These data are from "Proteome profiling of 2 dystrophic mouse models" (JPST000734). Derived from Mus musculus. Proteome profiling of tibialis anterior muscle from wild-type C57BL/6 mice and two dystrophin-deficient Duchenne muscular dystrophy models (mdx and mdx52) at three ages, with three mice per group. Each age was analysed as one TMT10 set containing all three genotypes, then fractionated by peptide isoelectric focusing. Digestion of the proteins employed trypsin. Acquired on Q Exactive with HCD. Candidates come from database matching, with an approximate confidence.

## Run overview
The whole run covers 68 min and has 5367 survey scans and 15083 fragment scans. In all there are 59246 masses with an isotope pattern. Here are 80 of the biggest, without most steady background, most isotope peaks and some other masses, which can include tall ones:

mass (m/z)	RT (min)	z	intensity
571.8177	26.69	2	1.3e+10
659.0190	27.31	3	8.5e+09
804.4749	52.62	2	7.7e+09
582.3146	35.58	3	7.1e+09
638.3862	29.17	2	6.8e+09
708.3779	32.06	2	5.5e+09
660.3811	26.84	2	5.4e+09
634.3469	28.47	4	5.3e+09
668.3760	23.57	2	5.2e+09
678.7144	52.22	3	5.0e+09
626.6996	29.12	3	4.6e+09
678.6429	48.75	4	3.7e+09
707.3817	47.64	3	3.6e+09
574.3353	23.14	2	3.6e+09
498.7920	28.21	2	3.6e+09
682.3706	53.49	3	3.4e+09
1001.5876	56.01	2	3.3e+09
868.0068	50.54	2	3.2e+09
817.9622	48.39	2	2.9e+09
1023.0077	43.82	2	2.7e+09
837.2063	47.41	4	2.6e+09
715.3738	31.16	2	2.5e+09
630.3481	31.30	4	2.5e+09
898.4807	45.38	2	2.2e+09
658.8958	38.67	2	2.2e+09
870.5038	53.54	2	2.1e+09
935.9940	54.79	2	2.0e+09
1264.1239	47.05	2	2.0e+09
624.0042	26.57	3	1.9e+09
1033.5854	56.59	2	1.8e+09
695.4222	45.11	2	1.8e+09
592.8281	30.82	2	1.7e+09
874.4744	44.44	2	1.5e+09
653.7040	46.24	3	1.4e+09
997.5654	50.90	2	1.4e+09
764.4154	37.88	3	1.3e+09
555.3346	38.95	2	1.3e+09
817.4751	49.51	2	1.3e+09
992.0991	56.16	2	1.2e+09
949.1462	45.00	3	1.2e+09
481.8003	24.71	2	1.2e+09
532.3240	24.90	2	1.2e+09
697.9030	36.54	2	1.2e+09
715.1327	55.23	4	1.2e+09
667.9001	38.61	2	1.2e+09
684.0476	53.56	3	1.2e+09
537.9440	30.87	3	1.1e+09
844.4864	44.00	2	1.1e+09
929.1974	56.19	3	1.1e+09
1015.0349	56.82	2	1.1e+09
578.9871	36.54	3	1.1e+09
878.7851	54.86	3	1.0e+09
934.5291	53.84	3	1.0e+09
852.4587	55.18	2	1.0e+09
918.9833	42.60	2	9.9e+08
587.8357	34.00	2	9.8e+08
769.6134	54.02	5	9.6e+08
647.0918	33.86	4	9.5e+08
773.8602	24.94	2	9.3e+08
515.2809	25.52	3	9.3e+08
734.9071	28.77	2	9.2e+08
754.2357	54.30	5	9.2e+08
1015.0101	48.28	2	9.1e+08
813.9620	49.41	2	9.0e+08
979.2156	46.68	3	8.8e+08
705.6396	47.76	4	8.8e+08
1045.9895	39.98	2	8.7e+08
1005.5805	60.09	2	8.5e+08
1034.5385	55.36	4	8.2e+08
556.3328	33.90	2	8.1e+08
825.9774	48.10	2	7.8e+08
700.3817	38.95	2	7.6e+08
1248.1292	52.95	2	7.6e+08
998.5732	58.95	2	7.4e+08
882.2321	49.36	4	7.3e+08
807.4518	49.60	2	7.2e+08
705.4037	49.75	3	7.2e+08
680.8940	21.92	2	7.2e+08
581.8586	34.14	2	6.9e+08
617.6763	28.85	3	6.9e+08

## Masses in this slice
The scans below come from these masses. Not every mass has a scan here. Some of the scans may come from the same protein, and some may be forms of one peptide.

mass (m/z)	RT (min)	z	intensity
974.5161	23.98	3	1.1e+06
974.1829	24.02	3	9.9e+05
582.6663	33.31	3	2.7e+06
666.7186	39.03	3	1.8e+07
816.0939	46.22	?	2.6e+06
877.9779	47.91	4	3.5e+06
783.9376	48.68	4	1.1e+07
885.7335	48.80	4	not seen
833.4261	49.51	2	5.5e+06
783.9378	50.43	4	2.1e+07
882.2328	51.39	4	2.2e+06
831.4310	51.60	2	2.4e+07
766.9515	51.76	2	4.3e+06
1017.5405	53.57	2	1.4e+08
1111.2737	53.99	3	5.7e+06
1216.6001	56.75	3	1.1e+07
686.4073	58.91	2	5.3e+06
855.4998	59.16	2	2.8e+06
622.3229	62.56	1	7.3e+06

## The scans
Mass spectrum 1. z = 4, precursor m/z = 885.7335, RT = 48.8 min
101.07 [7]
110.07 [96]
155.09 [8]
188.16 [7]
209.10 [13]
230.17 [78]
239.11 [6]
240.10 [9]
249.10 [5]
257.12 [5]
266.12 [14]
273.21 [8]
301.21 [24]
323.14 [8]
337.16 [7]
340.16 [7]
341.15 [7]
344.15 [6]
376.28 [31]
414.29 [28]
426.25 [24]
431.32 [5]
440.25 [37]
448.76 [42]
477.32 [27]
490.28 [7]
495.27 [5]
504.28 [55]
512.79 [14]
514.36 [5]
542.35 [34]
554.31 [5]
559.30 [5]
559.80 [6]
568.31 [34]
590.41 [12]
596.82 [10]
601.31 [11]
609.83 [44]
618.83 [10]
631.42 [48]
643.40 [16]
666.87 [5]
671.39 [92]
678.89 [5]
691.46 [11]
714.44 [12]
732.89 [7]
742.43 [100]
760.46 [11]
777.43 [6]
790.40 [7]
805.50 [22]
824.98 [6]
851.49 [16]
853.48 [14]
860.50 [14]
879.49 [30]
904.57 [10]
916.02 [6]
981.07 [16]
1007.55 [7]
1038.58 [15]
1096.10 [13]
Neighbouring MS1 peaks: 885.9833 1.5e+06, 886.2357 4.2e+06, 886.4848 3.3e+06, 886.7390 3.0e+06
What it could be:
* [TMT6plex]-ALQEAHQQTLDDLQAEE[Methyl]DK[TMT6plex]VNTLTK[TMT6plex], probability 60%
* [TMT6plex]-ALQEAHQQTLDDLQAEED[Methyl]K[TMT6plex]VNTLTK[TMT6plex], probability 15%
* [TMT6plex]-ALQEAHQQTLDDLQAE[Methyl]EDK[TMT6plex]VNTLTK[TMT6plex], probability 10%
From: Myosin-4 (Myh4, Q5SX39) (or a close relative)
Fragment matches for the first candidate: b5 at 742.43, imm. H at 110.07, b4 at 671.39, cleaved tag at 230.17, b7^2 at 504.28, y7^2 at 631.42, b9-H2O^2 at 609.83, b6^2 at 440.25, b3 at 542.35, b8^2 at 568.31, y1 at 376.28, b6 at 879.49, b2 at 414.29, y2 at 477.32, b1 at 301.21, y5 at 805.50, y11-H2O^2 at 851.49, a4 at 643.40, y13^2 at 981.07, y14^2 at 1038.58, y11^2 at 860.50, int. HQ at 266.12, y15^2 at 1096.10, int. AH at 209.10, a5 at 714.44, y3 at 590.41, y9^2 at 760.46, y4 at 691.46, b9^2 at 618.83, y6 at 904.57, a1 at 273.21, b7 at 1007.55, b12^2 at 790.40, int. AHQ at 337.16, b11^2 at 732.89, imm. Q at 101.07, y12-NH3^2 at 916.02, b8-NH3^2 at 559.80, y10^2 at 824.98, int. LDD at 344.15, a3 at 514.36, int. QQ at 257.12, b8-H2O^2 at 559.30, b7-H2O^2 at 495.27

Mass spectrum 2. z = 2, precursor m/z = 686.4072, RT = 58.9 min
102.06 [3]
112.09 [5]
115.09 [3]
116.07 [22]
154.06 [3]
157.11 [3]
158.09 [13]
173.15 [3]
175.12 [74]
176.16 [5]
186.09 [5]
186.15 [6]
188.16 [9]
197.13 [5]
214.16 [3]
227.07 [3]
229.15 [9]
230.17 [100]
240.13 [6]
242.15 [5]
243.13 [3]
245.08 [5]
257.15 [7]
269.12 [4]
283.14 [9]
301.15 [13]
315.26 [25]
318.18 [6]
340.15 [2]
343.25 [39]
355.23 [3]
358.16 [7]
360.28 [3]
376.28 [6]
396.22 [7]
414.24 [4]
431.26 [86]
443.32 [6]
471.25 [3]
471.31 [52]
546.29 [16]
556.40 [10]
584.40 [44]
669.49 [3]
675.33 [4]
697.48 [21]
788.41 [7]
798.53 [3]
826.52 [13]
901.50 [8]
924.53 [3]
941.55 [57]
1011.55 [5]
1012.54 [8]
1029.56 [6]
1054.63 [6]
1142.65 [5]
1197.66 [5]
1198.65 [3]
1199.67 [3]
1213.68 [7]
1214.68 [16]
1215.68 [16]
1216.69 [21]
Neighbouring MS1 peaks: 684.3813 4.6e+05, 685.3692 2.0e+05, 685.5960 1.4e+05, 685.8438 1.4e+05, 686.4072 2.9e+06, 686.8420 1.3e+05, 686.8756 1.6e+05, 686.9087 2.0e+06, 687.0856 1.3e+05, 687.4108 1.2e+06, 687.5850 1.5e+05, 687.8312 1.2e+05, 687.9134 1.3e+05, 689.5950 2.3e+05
What it could be:
* [TMT6plex]-LQLLEDLE[Methyl]R, probability 90%
From: Laminin subunit beta-1 (Lamb1, P02469)
Fragment matches: cleaved tag at 230.17, y3 at 431.26, y1 at 175.12, b6 at 941.55, b2 at 471.31, b3 at 584.40, b1 at 343.25, a1 at 315.26, b4 at 697.48, y4 at 546.29, y1-NH3 at 158.09, y2-NH3 at 301.15, b5 at 826.52, a3 at 556.40, int. LE[Methyl]-CO at 229.15, y7 at 901.50, y8-NH3 at 1012.54, y6 at 788.41, int. LE[Methyl] at 257.15, int. LED at 358.16, y8 at 1029.56, b7 at 1054.63, a2 at 443.32, y2 at 318.18, imm. R-NH3 at 112.09, y8-H2O at 1011.55, int. ED at 245.08, int. QL at 242.15, y3-NH3 at 414.24, y5 at 675.33, a4 at 669.49, int. LE at 243.13, int. ED-H2O at 227.07, int. LLED at 471.25, imm. E at 102.06, int. QLL at 355.23, y1-H2O at 157.11, int. QL-CO at 214.16, b6-NH3 at 924.53, a5 at 798.53, int. LED-H2O at 340.15

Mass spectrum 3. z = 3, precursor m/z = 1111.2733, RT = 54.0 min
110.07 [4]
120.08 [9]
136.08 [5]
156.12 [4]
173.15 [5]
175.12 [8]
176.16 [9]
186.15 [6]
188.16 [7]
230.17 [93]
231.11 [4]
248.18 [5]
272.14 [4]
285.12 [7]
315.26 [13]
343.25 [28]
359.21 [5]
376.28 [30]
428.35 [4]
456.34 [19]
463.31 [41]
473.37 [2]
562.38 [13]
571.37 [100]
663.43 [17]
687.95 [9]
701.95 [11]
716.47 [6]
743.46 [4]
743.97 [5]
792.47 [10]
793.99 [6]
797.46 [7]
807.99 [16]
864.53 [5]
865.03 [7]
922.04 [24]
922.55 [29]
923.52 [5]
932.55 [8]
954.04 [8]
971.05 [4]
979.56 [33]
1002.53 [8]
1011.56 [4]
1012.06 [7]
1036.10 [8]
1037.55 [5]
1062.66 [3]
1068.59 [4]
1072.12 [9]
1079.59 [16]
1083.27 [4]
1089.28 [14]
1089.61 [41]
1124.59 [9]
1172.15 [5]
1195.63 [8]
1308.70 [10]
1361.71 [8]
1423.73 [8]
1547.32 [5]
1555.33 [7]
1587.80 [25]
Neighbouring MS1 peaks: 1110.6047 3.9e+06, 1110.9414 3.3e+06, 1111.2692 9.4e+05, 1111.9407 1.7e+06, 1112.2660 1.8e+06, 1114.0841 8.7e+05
What it could be:
* [TMT6plex]-EK[TMT6plex]SELK[TMT6plex]M[Oxidation]EIDDLASNMETVSK[TMT6plex] via the M+2 peak, probability 99%
From: Myosin-4 (Myh4, Q5SX39)
Fragment matches: cleaved tag at 230.17, y2 at 463.31, precursor-CH4SO^3+i at 1089.61, y1 at 376.28, y4 at 663.43, precursor-CH4SO^3 at 1089.28, y3 at 562.38, b6^2 at 701.95, y5 at 792.47, y10 at 1308.70, y8 at 1124.59, b10^2 at 954.04, y9 at 1195.63, b4 at 932.55, y11 at 1423.73, b11^2+i at 1012.06, b2 at 716.47, y6 at 923.52, y7 at 1037.55, b1 at 359.21, b11^2 at 1011.56

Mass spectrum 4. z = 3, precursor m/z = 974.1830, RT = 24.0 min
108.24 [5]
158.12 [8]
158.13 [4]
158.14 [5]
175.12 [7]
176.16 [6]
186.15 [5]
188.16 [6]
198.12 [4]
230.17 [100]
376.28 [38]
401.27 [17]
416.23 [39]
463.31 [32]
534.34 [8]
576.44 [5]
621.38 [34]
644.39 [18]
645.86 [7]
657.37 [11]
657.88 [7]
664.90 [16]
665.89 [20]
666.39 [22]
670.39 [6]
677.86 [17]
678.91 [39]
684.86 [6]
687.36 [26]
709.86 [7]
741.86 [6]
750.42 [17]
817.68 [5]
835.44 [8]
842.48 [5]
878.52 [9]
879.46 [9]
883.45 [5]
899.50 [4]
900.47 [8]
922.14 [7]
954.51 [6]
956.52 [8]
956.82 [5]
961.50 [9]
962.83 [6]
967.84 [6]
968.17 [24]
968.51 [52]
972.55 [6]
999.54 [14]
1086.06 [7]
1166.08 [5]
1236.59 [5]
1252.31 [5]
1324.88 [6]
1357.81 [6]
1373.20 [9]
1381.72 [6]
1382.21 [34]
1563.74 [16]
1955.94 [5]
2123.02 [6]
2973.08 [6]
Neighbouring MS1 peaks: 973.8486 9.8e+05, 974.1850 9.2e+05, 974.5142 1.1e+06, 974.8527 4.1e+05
What it could be:
* [TMT6plex]-ADRDAAAVK[TMT6plex]PTENNEEESASK[TMT6plex] via the M+1 peak, probability 99%
From: Eukaryotic translation initiation factor 5B (Eif5b, Q05D44)
Fragment matches: cleaved tag at 230.17, precursor-NH3^3+i at 968.51, b9^2 at 678.91, b2 at 416.23, y1 at 376.28, y4 at 621.38, y2 at 463.31, b4 at 687.36, precursor-NH3^3 at 968.17, y5 at 750.42, y12 at 1563.74, b8 at 999.54, y6 at 879.46, b7 at 900.47, y19^3 at 835.44, y3 at 534.34, b14^2 at 956.52, precursor-H2O^3 at 967.84, b9-NH3^2 at 670.39, b12^2 at 842.48, y18-NH3^2 at 1166.08, b7-NH3 at 883.45, y9 at 1236.59, b13^2 at 899.50

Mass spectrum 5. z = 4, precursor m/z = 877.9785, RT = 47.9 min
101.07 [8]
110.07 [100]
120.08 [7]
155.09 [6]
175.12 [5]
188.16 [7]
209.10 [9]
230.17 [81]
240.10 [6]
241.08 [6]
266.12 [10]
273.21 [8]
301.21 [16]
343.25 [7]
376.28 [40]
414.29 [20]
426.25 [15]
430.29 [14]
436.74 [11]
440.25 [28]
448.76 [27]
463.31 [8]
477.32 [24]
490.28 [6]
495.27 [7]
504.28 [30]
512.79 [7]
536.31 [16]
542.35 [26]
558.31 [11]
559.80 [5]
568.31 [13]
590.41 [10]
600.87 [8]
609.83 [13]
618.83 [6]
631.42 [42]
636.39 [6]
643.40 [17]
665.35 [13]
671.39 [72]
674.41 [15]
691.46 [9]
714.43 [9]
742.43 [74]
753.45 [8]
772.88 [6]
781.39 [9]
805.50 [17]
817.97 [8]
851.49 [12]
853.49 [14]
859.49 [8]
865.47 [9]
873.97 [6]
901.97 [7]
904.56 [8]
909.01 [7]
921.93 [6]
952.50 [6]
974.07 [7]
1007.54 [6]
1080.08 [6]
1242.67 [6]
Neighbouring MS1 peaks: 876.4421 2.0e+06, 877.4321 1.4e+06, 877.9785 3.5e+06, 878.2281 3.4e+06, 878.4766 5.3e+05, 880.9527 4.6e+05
What it could be: no reliable match

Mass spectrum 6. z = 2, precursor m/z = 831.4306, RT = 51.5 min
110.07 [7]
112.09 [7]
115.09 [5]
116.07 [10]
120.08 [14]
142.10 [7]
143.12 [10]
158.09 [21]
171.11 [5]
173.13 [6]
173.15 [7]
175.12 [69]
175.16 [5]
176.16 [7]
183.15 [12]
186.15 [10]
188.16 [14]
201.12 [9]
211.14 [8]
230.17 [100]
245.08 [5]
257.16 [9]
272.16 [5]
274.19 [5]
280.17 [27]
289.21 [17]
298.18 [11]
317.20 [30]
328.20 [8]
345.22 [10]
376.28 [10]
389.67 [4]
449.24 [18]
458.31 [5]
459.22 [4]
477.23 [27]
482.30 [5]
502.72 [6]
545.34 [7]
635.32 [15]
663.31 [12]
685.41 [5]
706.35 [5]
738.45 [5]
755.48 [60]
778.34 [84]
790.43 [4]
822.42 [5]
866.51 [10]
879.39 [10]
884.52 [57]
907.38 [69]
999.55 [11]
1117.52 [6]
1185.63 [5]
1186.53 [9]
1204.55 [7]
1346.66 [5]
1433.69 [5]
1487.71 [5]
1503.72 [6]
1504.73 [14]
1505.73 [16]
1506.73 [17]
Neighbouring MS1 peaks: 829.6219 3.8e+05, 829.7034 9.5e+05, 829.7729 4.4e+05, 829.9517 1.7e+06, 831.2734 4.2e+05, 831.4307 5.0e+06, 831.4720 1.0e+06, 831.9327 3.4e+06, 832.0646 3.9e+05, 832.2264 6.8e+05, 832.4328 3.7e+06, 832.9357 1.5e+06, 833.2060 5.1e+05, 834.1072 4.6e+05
What it could be:
* [TMT6plex]-SC[Carbamidomethyl]WDEPLSIAVR, probability 99%
From: Acyl-coenzyme A thioesterase 2, mitochondrial (Acot2, Q9QYR9) (or a close relative)
Fragment matches: cleaved tag at 230.17, b4 at 778.34, b5 at 907.38, y1 at 175.12, y7 at 755.48, y8 at 884.52, b1 at 317.20, b2 at 477.23, int. PLS-H2O at 280.17, y1-NH3 at 158.09, a2 at 449.24, a1 at 289.21, a3 at 635.32, int. PL-CO at 183.15, b3 at 663.31, int. PLS at 298.18, y9 at 999.55, y8-H2O at 866.51, int. AV-CO at 143.12, a5 at 879.39, y3 at 345.22, y2-NH3 at 257.16, int. LS at 201.12, int. PL at 211.14, y3-NH3 at 328.20, imm. R-NH3 at 112.09, b8 at 1204.55, y5 at 545.34, b7 at 1117.52, int. LS-CO at 173.13, int. AV at 171.11, y10 at 1185.63, precursor-H2O^2 at 822.42, y4 at 458.31, int. SIA at 272.16, int. PLSIA at 482.30, y2 at 274.19, y7-NH3 at 738.45, int. DE at 245.08, b2-H2O at 459.22

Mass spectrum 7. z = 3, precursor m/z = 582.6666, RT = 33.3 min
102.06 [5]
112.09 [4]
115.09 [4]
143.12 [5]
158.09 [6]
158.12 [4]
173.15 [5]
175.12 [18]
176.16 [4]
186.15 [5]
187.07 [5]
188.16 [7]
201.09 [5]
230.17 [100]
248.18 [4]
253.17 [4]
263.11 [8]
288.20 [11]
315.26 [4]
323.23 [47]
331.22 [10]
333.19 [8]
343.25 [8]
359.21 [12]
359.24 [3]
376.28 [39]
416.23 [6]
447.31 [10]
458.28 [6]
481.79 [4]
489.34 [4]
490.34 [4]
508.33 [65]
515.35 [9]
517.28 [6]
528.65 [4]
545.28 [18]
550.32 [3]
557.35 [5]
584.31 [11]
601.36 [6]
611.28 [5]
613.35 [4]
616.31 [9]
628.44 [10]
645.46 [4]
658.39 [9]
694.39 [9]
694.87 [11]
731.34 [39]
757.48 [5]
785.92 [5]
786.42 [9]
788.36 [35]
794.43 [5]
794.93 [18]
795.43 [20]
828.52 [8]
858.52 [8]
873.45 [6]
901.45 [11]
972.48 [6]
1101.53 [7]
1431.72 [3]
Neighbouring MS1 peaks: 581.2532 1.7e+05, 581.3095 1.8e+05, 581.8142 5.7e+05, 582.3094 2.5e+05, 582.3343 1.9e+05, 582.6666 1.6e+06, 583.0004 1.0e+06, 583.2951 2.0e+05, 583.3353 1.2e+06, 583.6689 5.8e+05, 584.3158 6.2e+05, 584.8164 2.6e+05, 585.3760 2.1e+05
What it could be:
* [TMT6plex]-EGEADGIAELRK[TMT6plex], probability 99%
From: Zinc phosphodiesterase ELAC protein 1 (Elac1, Q8VEB6)
Fragment matches: cleaved tag at 230.17, y7^2 at 508.33, y3^2 at 323.23, y1 at 376.28, b5 at 731.34, b6 at 788.36, b3 at 545.28, b1 at 359.21, b7 at 901.45, y3-NH3 at 628.44, a1 at 331.22, y2-NH3 at 515.35, b4 at 616.31, y11^2 at 694.39, y5-NH3 at 828.52, b9 at 1101.53, y9^2 at 601.36, a7 at 873.45, a3 at 517.28, b2 at 416.23, b8 at 972.48, imm. E at 102.06, int. GE at 187.07, y4-NH3 at 757.48, int. EA at 201.09, imm. R-NH3 at 112.09, y3 at 645.46

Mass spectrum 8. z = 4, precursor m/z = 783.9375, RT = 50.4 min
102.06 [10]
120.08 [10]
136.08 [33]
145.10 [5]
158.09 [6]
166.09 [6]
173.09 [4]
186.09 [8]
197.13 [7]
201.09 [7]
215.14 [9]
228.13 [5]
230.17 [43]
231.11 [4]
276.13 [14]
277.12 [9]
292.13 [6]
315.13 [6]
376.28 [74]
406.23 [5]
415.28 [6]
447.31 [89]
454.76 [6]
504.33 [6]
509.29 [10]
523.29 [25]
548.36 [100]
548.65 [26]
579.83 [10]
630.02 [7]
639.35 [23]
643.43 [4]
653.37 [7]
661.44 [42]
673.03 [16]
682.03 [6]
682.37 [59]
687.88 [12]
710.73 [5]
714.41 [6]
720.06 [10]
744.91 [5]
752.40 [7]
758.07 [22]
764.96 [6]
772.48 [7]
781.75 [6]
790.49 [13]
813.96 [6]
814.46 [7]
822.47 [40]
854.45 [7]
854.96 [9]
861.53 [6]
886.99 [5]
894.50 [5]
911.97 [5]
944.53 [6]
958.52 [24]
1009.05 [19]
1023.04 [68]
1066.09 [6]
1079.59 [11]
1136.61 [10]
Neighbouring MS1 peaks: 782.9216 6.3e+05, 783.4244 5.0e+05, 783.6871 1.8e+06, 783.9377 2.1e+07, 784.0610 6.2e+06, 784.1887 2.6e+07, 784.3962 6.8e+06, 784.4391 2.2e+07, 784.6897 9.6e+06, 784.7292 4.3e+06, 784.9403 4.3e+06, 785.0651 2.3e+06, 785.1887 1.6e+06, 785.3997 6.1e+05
What it could be:
* [TMT6plex]-IK[TMT6plex]ELTERAEDEE[Methyl]EINAELTAK[TMT6plex], probability 80%
* [TMT6plex]-IK[TMT6plex]ELTERAEDE[Methyl]EEINAELTAK[TMT6plex], probability 10%
From: Myosin-4 (Myh4, Q5SX39)
Fragment matches for the first candidate: y3 at 548.36, y2 at 447.31, y1 at 376.28, b13^2 at 1023.04, b13^3 at 682.37, cleaved tag at 230.17, y4 at 661.44, b10^2 at 822.47, b10^3 at 548.65, b12^2 at 958.52, b12^3 at 639.35, b15^3 at 758.07, y5 at 790.49, b14^2 at 1079.59, b15^2 at 1136.61, b14^3 at 720.06, imm. E at 102.06, int. LT at 215.14, int. NA at 186.09, b10-NH3^2+i at 814.46, y5-H2O at 772.48, int. AE at 201.09, int. LT-H2O at 197.13, y6 at 861.53, b9^2 at 764.96, b3^2 at 415.28, int. NAE at 315.13, b16^3 at 781.75, int. NA-CO at 158.09, b10-NH3^2 at 813.96, int. TA-CO at 145.10, int. IN at 228.13, b11^2 at 886.99, int. TA at 173.09, y4-H2O at 643.43

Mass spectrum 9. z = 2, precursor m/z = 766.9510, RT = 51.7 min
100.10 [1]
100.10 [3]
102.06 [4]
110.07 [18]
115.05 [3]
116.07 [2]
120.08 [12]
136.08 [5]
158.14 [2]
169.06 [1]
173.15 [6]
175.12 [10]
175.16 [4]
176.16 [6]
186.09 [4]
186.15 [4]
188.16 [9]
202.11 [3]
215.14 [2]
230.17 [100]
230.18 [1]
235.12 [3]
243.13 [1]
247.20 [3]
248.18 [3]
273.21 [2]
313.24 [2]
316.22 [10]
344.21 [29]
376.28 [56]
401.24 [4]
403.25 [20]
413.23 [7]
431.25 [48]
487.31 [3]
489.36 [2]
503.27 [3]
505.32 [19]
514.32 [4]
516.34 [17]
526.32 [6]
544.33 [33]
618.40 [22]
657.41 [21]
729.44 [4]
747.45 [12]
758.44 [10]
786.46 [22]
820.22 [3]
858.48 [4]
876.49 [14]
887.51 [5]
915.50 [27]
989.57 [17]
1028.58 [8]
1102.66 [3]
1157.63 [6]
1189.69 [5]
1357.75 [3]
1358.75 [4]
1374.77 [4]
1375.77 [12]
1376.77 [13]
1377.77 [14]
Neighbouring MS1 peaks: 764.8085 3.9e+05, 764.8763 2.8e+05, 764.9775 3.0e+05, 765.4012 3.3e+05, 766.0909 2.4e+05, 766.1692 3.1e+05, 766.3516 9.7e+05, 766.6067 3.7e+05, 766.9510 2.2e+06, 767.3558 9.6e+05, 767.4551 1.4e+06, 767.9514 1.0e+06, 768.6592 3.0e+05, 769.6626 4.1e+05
What it could be:
* [TMT6plex]-NSILEELEK[TMT6plex], probability 99%
From: Calmodulin regulated spectrin-associated protein 1 (Camsap1, A0A0A0MQE5)
Fragment matches: cleaved tag at 230.17, y1 at 376.28, b2 at 431.25, b3 at 544.33, b1 at 344.21, b6 at 915.50, y3 at 618.40, b5 at 786.46, b4 at 657.41, a2 at 403.25, y2 at 505.32, y6 at 989.57, a3 at 516.34, y5 at 876.49, y4 at 747.45, a1 at 316.22, precursor-NH3^2 at 758.44, b7 at 1028.58, b2-H2O at 413.23, b3-H2O at 526.32, b8 at 1157.63, y8 at 1189.69, a6 at 887.51, imm. E at 102.06, y5-H2O at 858.48, y4-H2O at 729.44, y2-H2O at 487.31, y7 at 1102.66, int. LE-CO at 215.14, int. LE at 243.13

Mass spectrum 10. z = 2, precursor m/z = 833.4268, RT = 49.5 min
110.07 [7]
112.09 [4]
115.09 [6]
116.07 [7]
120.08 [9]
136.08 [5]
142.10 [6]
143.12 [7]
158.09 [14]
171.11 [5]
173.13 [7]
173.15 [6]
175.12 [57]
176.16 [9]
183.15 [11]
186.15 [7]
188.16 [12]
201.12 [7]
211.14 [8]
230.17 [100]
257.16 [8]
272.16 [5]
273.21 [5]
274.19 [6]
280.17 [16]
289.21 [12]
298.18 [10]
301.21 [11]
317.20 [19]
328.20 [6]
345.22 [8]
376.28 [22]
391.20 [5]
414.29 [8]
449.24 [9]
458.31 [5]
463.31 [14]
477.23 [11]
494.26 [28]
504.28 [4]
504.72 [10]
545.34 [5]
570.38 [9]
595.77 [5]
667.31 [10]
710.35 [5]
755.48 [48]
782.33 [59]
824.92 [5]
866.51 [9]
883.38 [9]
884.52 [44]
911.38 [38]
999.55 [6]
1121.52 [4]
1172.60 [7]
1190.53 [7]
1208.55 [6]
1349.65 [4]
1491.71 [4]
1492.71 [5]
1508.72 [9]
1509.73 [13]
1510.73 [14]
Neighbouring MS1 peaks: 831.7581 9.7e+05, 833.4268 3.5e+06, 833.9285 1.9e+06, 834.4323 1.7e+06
Compared with scan 6, this peptide measures about 3.99 Da heavier. The peaks in common include that scan's y1, y2, y3, y4, y5, y7, y8 and y9. Moved by the same mass: scan 6's b3 to 667.31, b4 to 782.33, b5 to 911.38, b7 to 1121.52, b8 to 1208.55.
What it could be:
* [TMT6plex]-SC[Carbamidomethyl]W[Trp->Kynurenin]DEPLSIAVR, probability 90%
From: Acyl-coenzyme A thioesterase 2, mitochondrial (Acot2, Q9QYR9) (or a close relative)
Fragment matches: cleaved tag at 230.17, b4 at 782.33, y1 at 175.12, y7 at 755.48, y8 at 884.52, b5 at 911.38, b1 at 317.20, int. PLS-H2O at 280.17, y1-NH3 at 158.09, a1 at 289.21, int. PL-CO at 183.15, b2 at 477.23, int. PLS at 298.18, b3 at 667.31, a5 at 883.38, y8-H2O at 866.51, a2 at 449.24, y2-NH3 at 257.16, y3 at 345.22, int. PL at 211.14, b8-H2O at 1190.53, int. LS-CO at 173.13, y10-NH3 at 1172.60, int. LS at 201.12, int. AV-CO at 143.12, y2 at 274.19, y9 at 999.55, b8 at 1208.55, y3-NH3 at 328.20, y5 at 545.34, int. SIA at 272.16, int. AV at 171.11, precursor-NH3^2 at 824.92, y4 at 458.31, imm. R-NH3 at 112.09, y11 at 1349.65, b7 at 1121.52

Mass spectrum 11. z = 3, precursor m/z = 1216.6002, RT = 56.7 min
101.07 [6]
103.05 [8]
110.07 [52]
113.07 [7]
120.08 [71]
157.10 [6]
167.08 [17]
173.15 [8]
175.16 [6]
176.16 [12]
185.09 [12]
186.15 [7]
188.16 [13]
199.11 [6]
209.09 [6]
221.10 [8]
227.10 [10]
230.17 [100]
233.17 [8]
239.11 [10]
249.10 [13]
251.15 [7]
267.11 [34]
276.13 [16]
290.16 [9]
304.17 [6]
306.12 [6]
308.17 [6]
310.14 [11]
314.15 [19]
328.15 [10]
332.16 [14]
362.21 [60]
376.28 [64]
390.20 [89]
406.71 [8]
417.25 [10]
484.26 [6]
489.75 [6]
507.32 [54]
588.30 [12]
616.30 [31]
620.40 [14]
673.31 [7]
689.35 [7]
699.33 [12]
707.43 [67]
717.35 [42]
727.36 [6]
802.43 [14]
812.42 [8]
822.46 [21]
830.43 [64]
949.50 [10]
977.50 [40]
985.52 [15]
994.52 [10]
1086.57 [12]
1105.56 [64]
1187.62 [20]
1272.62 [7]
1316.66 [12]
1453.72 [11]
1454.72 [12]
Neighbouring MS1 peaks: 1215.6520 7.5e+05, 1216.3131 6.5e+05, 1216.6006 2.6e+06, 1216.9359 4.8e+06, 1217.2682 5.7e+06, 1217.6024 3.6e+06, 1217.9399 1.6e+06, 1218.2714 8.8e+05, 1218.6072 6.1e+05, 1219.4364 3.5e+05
What it could be:
* [TMT6plex]-C[Carbamidomethyl]PETLFQPSFIGMESAGIHETTYN[Deamidated]SIMK[TMT6plex], probability 99%
From: Actin, alpha skeletal muscle (Acta1, P68134) (or a close relative)
Fragment matches: cleaved tag at 230.17, b1 at 390.20, imm. F at 120.08, y4 at 707.43, y1 at 376.28, b5 at 830.43, b7 at 1105.56, a1 at 362.21, y2 at 507.32, imm. H at 110.07, b4 at 717.35, b6 at 977.50, int. HE at 267.11, b3 at 616.30, y5 at 822.46, y8 at 1187.62, int. PSF-H2O at 314.15, int. PS-H2O at 167.08, int. FQ at 276.13, y6 at 985.52, int. PSF at 332.16, y3 at 620.40, a5 at 802.43, int. HE-H2O at 249.10, b4-H2O at 699.33, y7 at 1086.57, y10+i at 1454.72, int. PS at 185.09, y9 at 1316.66, a3 at 588.30, y10 at 1453.72, int. PET-H2O at 310.14, int. HE-CO at 239.11, int. PET at 328.15, int. PE at 227.10, a6 at 949.50, y12^2 at 812.42, a4 at 689.35, b9-NH3 at 1272.62, int. IH at 251.15, y6-H2O^2 at 484.26, int. PS-CO at 157.10, int. PE-H2O at 209.09, y10^2 at 727.36, int. GIH at 308.17, int. PE-CO at 199.11, imm. Q at 101.07

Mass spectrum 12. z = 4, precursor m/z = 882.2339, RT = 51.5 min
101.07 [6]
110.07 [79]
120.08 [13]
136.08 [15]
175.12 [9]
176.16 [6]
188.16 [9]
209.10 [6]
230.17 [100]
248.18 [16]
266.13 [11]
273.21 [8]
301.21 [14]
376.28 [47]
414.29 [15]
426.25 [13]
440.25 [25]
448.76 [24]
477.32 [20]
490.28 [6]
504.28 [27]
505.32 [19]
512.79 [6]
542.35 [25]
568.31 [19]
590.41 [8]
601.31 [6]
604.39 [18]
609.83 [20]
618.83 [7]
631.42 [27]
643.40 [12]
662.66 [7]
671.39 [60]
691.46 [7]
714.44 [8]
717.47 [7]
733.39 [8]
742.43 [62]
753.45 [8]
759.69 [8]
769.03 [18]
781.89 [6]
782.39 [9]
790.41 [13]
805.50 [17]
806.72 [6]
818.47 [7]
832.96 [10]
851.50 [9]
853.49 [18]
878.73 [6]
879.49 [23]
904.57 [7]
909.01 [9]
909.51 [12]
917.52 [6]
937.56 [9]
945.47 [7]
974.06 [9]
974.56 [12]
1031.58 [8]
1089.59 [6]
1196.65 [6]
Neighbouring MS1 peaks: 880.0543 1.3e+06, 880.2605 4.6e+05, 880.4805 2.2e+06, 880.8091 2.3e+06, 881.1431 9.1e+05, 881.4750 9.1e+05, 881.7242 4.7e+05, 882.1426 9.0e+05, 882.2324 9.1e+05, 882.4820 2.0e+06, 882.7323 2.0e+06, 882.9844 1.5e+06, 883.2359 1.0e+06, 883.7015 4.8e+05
What it could be:
* [TMT6plex]-ALQEAHQQTLDDLQAEEDK[TMT6plex]VNTLTK[TMT6plex], probability 99%
From: Myosin-4 (Myh4, Q5SX39) (or a close relative)
Fragment matches: cleaved tag at 230.17, imm. H at 110.07, b5 at 742.43, b4 at 671.39, y1 at 376.28, y7^2 at 631.42, b7^2 at 504.28, b3 at 542.35, b6^2 at 440.25, b6 at 879.49, b9-H2O^2 at 609.83, y2 at 477.32, b8^2 at 568.31, y11^2 at 853.49, y5 at 805.50, b2 at 414.29, b1 at 301.21, b12^2 at 790.41, a4 at 643.40, y13^2+i at 974.56, y12-NH3^2+i at 909.51, int. HQ at 266.13, b12-NH3^2+i at 782.39, a6 at 851.50, y12-NH3^2 at 909.01, y13^2 at 974.06, a1 at 273.21, y9^2 at 753.45, y3 at 590.41, y14^2 at 1031.58, a5 at 714.44, y4 at 691.46, y6 at 904.57, b9^2 at 618.83, imm. Q at 101.07, int. AH at 209.10, b12-NH3^2 at 781.89, y12^2 at 917.52

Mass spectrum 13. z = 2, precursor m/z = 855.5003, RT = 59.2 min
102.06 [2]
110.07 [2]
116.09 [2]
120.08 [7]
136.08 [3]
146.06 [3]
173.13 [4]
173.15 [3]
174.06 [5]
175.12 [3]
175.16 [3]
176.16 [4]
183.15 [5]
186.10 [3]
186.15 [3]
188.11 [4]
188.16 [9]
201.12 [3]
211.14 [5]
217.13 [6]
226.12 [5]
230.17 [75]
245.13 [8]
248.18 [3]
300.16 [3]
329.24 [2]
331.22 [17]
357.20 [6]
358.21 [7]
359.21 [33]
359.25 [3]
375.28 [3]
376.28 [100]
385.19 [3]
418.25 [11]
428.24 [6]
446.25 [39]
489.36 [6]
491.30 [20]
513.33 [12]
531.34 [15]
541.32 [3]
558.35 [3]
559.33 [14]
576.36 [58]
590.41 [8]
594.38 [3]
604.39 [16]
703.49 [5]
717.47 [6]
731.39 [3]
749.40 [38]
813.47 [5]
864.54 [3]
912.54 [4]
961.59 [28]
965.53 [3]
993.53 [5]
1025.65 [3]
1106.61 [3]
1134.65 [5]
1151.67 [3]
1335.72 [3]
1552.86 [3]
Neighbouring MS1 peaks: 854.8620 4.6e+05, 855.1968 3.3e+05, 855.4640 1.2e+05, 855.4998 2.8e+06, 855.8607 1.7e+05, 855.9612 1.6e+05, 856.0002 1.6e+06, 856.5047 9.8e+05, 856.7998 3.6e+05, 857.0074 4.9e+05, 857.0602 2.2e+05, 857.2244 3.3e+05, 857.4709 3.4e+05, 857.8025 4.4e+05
What it could be:
* [TMT6plex]-ESLW[Trp->Kynurenin]PFLIDK[TMT6plex], probability 90%
From: Methionine adenosyltransferase 2 subunit beta (Mat2b, Q99LB6)
Fragment matches: y1 at 376.28, cleaved tag at 230.17, b2 at 446.25, b4 at 749.40, b1 at 359.21, y6 at 961.59, y2 at 491.30, a1 at 331.22, y3 at 604.39, a3 at 531.34, b3 at 559.33, a2 at 418.25, int. PF at 245.13, imm. F at 120.08, int. PFL at 358.21, int. PF-CO at 217.13, b2-H2O at 428.24, y4 at 717.47, b6 at 993.53, y7-NH3 at 1134.65, int. SL-CO at 173.13, b7 at 1106.61, int. SL at 201.12, y5 at 864.54, y1-NH3 at 359.25, b3-H2O at 541.32, y7 at 1151.67, b4-H2O at 731.39, a6 at 965.53, imm. E at 102.06

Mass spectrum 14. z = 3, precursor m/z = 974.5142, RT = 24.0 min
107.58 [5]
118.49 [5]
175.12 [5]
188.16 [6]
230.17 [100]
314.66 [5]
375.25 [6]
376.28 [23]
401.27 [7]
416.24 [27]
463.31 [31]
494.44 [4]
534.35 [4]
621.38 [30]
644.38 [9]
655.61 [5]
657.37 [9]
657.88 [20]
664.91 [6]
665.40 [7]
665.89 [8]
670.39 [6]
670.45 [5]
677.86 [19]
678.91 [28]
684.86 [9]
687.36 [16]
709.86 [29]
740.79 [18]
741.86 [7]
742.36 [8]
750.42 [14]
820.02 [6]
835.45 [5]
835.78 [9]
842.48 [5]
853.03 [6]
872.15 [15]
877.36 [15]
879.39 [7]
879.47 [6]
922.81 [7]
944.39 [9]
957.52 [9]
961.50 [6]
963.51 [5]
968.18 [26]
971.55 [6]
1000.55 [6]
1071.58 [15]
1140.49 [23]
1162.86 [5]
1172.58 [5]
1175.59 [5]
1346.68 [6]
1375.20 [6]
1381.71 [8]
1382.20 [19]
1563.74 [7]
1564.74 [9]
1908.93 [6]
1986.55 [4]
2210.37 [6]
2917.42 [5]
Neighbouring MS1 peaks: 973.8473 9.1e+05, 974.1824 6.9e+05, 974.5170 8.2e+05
What it could be:
* [TMT6plex]-ADRDAAAVK[TMT6plex]PTENNEEESASK[TMT6plex] via the M+2 peak, probability 45%
* [TMT6plex]-ADRDAAAVK[TMT6plex]PTEN[Deamidated]NEEESASK[TMT6plex] via the M+1 peak, probability 25%
* [TMT6plex]-ADRDAAAVK[TMT6plex]PTENN[Deamidated]EEESASK[TMT6plex] via the M+1 peak, probability 25%
From: Eukaryotic translation initiation factor 5B (Eif5b, Q05D44)
Fragment matches for the first candidate: cleaved tag at 230.17, y2 at 463.31, y4 at 621.38, b9^2 at 678.91, b2 at 416.24, precursor-NH3^3 at 968.18, y1 at 376.28, b4 at 687.36, y5 at 750.42, y12+i at 1564.74, y12 at 1563.74, b9-NH3^2 at 670.39, y6 at 879.47, b12^2 at 842.48, y3 at 534.35

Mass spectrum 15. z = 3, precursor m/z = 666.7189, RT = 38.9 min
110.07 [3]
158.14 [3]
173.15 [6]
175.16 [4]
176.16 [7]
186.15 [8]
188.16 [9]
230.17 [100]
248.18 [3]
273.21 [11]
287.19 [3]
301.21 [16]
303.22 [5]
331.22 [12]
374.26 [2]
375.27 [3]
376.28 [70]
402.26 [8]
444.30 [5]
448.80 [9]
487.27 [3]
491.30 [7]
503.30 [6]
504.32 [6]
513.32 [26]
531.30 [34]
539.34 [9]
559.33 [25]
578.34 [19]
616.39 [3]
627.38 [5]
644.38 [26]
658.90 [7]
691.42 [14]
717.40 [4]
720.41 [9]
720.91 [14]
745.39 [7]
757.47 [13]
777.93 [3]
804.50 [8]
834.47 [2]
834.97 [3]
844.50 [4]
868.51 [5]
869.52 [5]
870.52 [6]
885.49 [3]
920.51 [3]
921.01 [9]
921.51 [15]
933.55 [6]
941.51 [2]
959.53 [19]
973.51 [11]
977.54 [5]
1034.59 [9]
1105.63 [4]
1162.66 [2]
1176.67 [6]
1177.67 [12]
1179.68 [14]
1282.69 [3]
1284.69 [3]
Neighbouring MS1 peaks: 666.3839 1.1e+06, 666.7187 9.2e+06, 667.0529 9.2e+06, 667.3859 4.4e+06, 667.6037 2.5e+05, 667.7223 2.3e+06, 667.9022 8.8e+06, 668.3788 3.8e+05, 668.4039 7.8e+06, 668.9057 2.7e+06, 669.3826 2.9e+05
What it could be:
* [TMT6plex]-TLDGELDEK[TMT6plex]YK[TMT6plex], probability 99%
From: Laminin subunit beta-1 (Lamb1, P02469)
Fragment matches: cleaved tag at 230.17, y1 at 376.28, y4^2 at 513.32, b3 at 559.33, y8^2+i at 720.91, b1 at 331.22, b7 at 973.51, y2 at 539.34, y3^2 at 448.80, y8^2 at 720.41, b5 at 745.39, y4-H2O^2 at 504.32, a1 at 303.22, b2 at 444.30, y6^2 at 627.38, a5 at 717.40, y9^2 at 777.93, y10^2+i at 834.97, y10^2 at 834.47

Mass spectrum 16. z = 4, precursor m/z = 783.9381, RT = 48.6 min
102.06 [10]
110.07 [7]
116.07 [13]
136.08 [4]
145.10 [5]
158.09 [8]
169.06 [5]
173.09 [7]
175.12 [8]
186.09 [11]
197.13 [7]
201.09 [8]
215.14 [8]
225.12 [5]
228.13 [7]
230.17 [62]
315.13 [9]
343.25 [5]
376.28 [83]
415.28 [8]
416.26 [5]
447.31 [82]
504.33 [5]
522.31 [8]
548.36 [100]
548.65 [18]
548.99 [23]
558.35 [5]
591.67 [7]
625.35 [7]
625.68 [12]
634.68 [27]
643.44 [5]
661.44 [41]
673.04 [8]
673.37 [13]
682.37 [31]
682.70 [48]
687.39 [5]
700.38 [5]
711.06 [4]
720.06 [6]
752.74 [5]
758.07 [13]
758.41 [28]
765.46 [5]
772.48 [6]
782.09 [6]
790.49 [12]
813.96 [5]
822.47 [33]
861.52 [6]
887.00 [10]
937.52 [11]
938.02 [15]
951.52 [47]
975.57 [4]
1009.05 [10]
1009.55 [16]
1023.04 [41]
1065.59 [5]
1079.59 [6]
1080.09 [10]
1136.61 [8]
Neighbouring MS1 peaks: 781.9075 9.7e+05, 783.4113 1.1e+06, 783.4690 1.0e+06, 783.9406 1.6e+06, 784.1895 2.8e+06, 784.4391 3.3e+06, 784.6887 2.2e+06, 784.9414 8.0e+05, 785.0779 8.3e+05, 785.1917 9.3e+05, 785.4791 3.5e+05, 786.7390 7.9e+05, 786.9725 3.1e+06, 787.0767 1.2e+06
What it could be:
* [TMT6plex]-IK[TMT6plex]ELTERAEDEEE[Methyl]INAELTAK[TMT6plex], probability 85%
From: Myosin-4 (Myh4, Q5SX39)
Fragment matches: y3 at 548.36, y1 at 376.28, y2 at 447.31, cleaved tag at 230.17, b13^3+i at 682.70, b12^2 at 951.52, y4 at 661.44, b13^2 at 1023.04, b10^2 at 822.47, b13^3 at 682.37, b15^3+i at 758.41, b12^3 at 634.68, b10^3+i at 548.99, b10^3 at 548.65, b15^3 at 758.07, y5 at 790.49, int. NA at 186.09, b14^2+i at 1080.09, imm. E at 102.06, b11^2 at 887.00, int. NAE at 315.13, int. LT at 215.14, int. NA-CO at 158.09, int. AE at 201.09, b3^2 at 415.28, b15^2 at 1136.61, int. LT-H2O at 197.13, b11^3 at 591.67, int. IN at 228.13, int. TA at 173.09, b14^3 at 720.06, y5-H2O at 772.48, b14^2 at 1079.59, y6 at 861.52, int. TA-CO at 145.10, b10-NH3^2 at 813.96, y4-H2O at 643.44, b1 at 343.25, y7 at 975.57

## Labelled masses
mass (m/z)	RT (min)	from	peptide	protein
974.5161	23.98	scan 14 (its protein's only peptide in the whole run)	[TMT6plex]-ADRDAAAVK[TMT6plex]PTENNEEESASK[TMT6plex] via the M+2 peak (uncertain)	Eif5b (rests on one peptide)
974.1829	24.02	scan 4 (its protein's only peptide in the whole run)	[TMT6plex]-ADRDAAAVK[TMT6plex]PTENNEEESASK[TMT6plex] via the M+1 peak	Eif5b (rests on one peptide)
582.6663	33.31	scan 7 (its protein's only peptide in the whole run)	[TMT6plex]-EGEADGIAELRK[TMT6plex]	Elac1 (rests on one peptide)
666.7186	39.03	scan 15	[TMT6plex]-TLDGELDEK[TMT6plex]YK[TMT6plex]	Lamb1
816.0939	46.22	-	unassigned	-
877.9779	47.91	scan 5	unassigned	-
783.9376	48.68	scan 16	[TMT6plex]-IK[TMT6plex]ELTERAEDEEE[Methyl]INAELTAK[TMT6plex]	Myh4
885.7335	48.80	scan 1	[TMT6plex]-ALQEAHQQTLDDLQAEE[Methyl]DK[TMT6plex]VNTLTK[TMT6plex] (site uncertain)	Myh4 (or a close relative)
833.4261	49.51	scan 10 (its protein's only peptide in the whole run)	[TMT6plex]-SC[Carbamidomethyl]W[Trp->Kynurenin]DEPLSIAVR	Acot2 (or a close relative) (rests on one peptide)
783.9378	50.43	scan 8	[TMT6plex]-IK[TMT6plex]ELTERAEDEE[Methyl]EINAELTAK[TMT6plex] (site uncertain)	Myh4
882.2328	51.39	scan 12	[TMT6plex]-ALQEAHQQTLDDLQAEEDK[TMT6plex]VNTLTK[TMT6plex]	Myh4 (or a close relative)
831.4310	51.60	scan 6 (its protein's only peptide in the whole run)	[TMT6plex]-SC[Carbamidomethyl]WDEPLSIAVR	Acot2 (or a close relative) (rests on one peptide)
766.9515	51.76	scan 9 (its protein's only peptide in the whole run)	[TMT6plex]-NSILEELEK[TMT6plex]	Camsap1 (rests on one peptide)
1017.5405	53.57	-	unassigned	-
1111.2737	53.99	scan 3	[TMT6plex]-EK[TMT6plex]SELK[TMT6plex]M[Oxidation]EIDDLASNMETVSK[TMT6plex] via the M+2 peak	Myh4
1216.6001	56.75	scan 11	[TMT6plex]-C[Carbamidomethyl]PETLFQPSFIGMESAGIHETTYN[Deamidated]SIMK[TMT6plex]	Acta1 (or a close relative)
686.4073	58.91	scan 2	[TMT6plex]-LQLLEDLE[Methyl]R	Lamb1
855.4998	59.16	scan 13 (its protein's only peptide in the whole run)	[TMT6plex]-ESLW[Trp->Kynurenin]PFLIDK[TMT6plex]	Mat2b (rests on one peptide)
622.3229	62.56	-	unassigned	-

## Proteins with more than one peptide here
- Scans 1, 3, 8, 12 and 16: 3 peptides of Myosin-4 (Myh4, Q5SX39). These scans cover residues 923-943, 1002-1026 and 1224-1244 of its 1939 residues. 1 of the peptides could also come from a close relative.
- Scans 2 and 15: 2 peptides of Laminin subunit beta-1 (Lamb1, P02469). These scans cover residues 1689-1699 and 1737-1745 of its 1786 residues.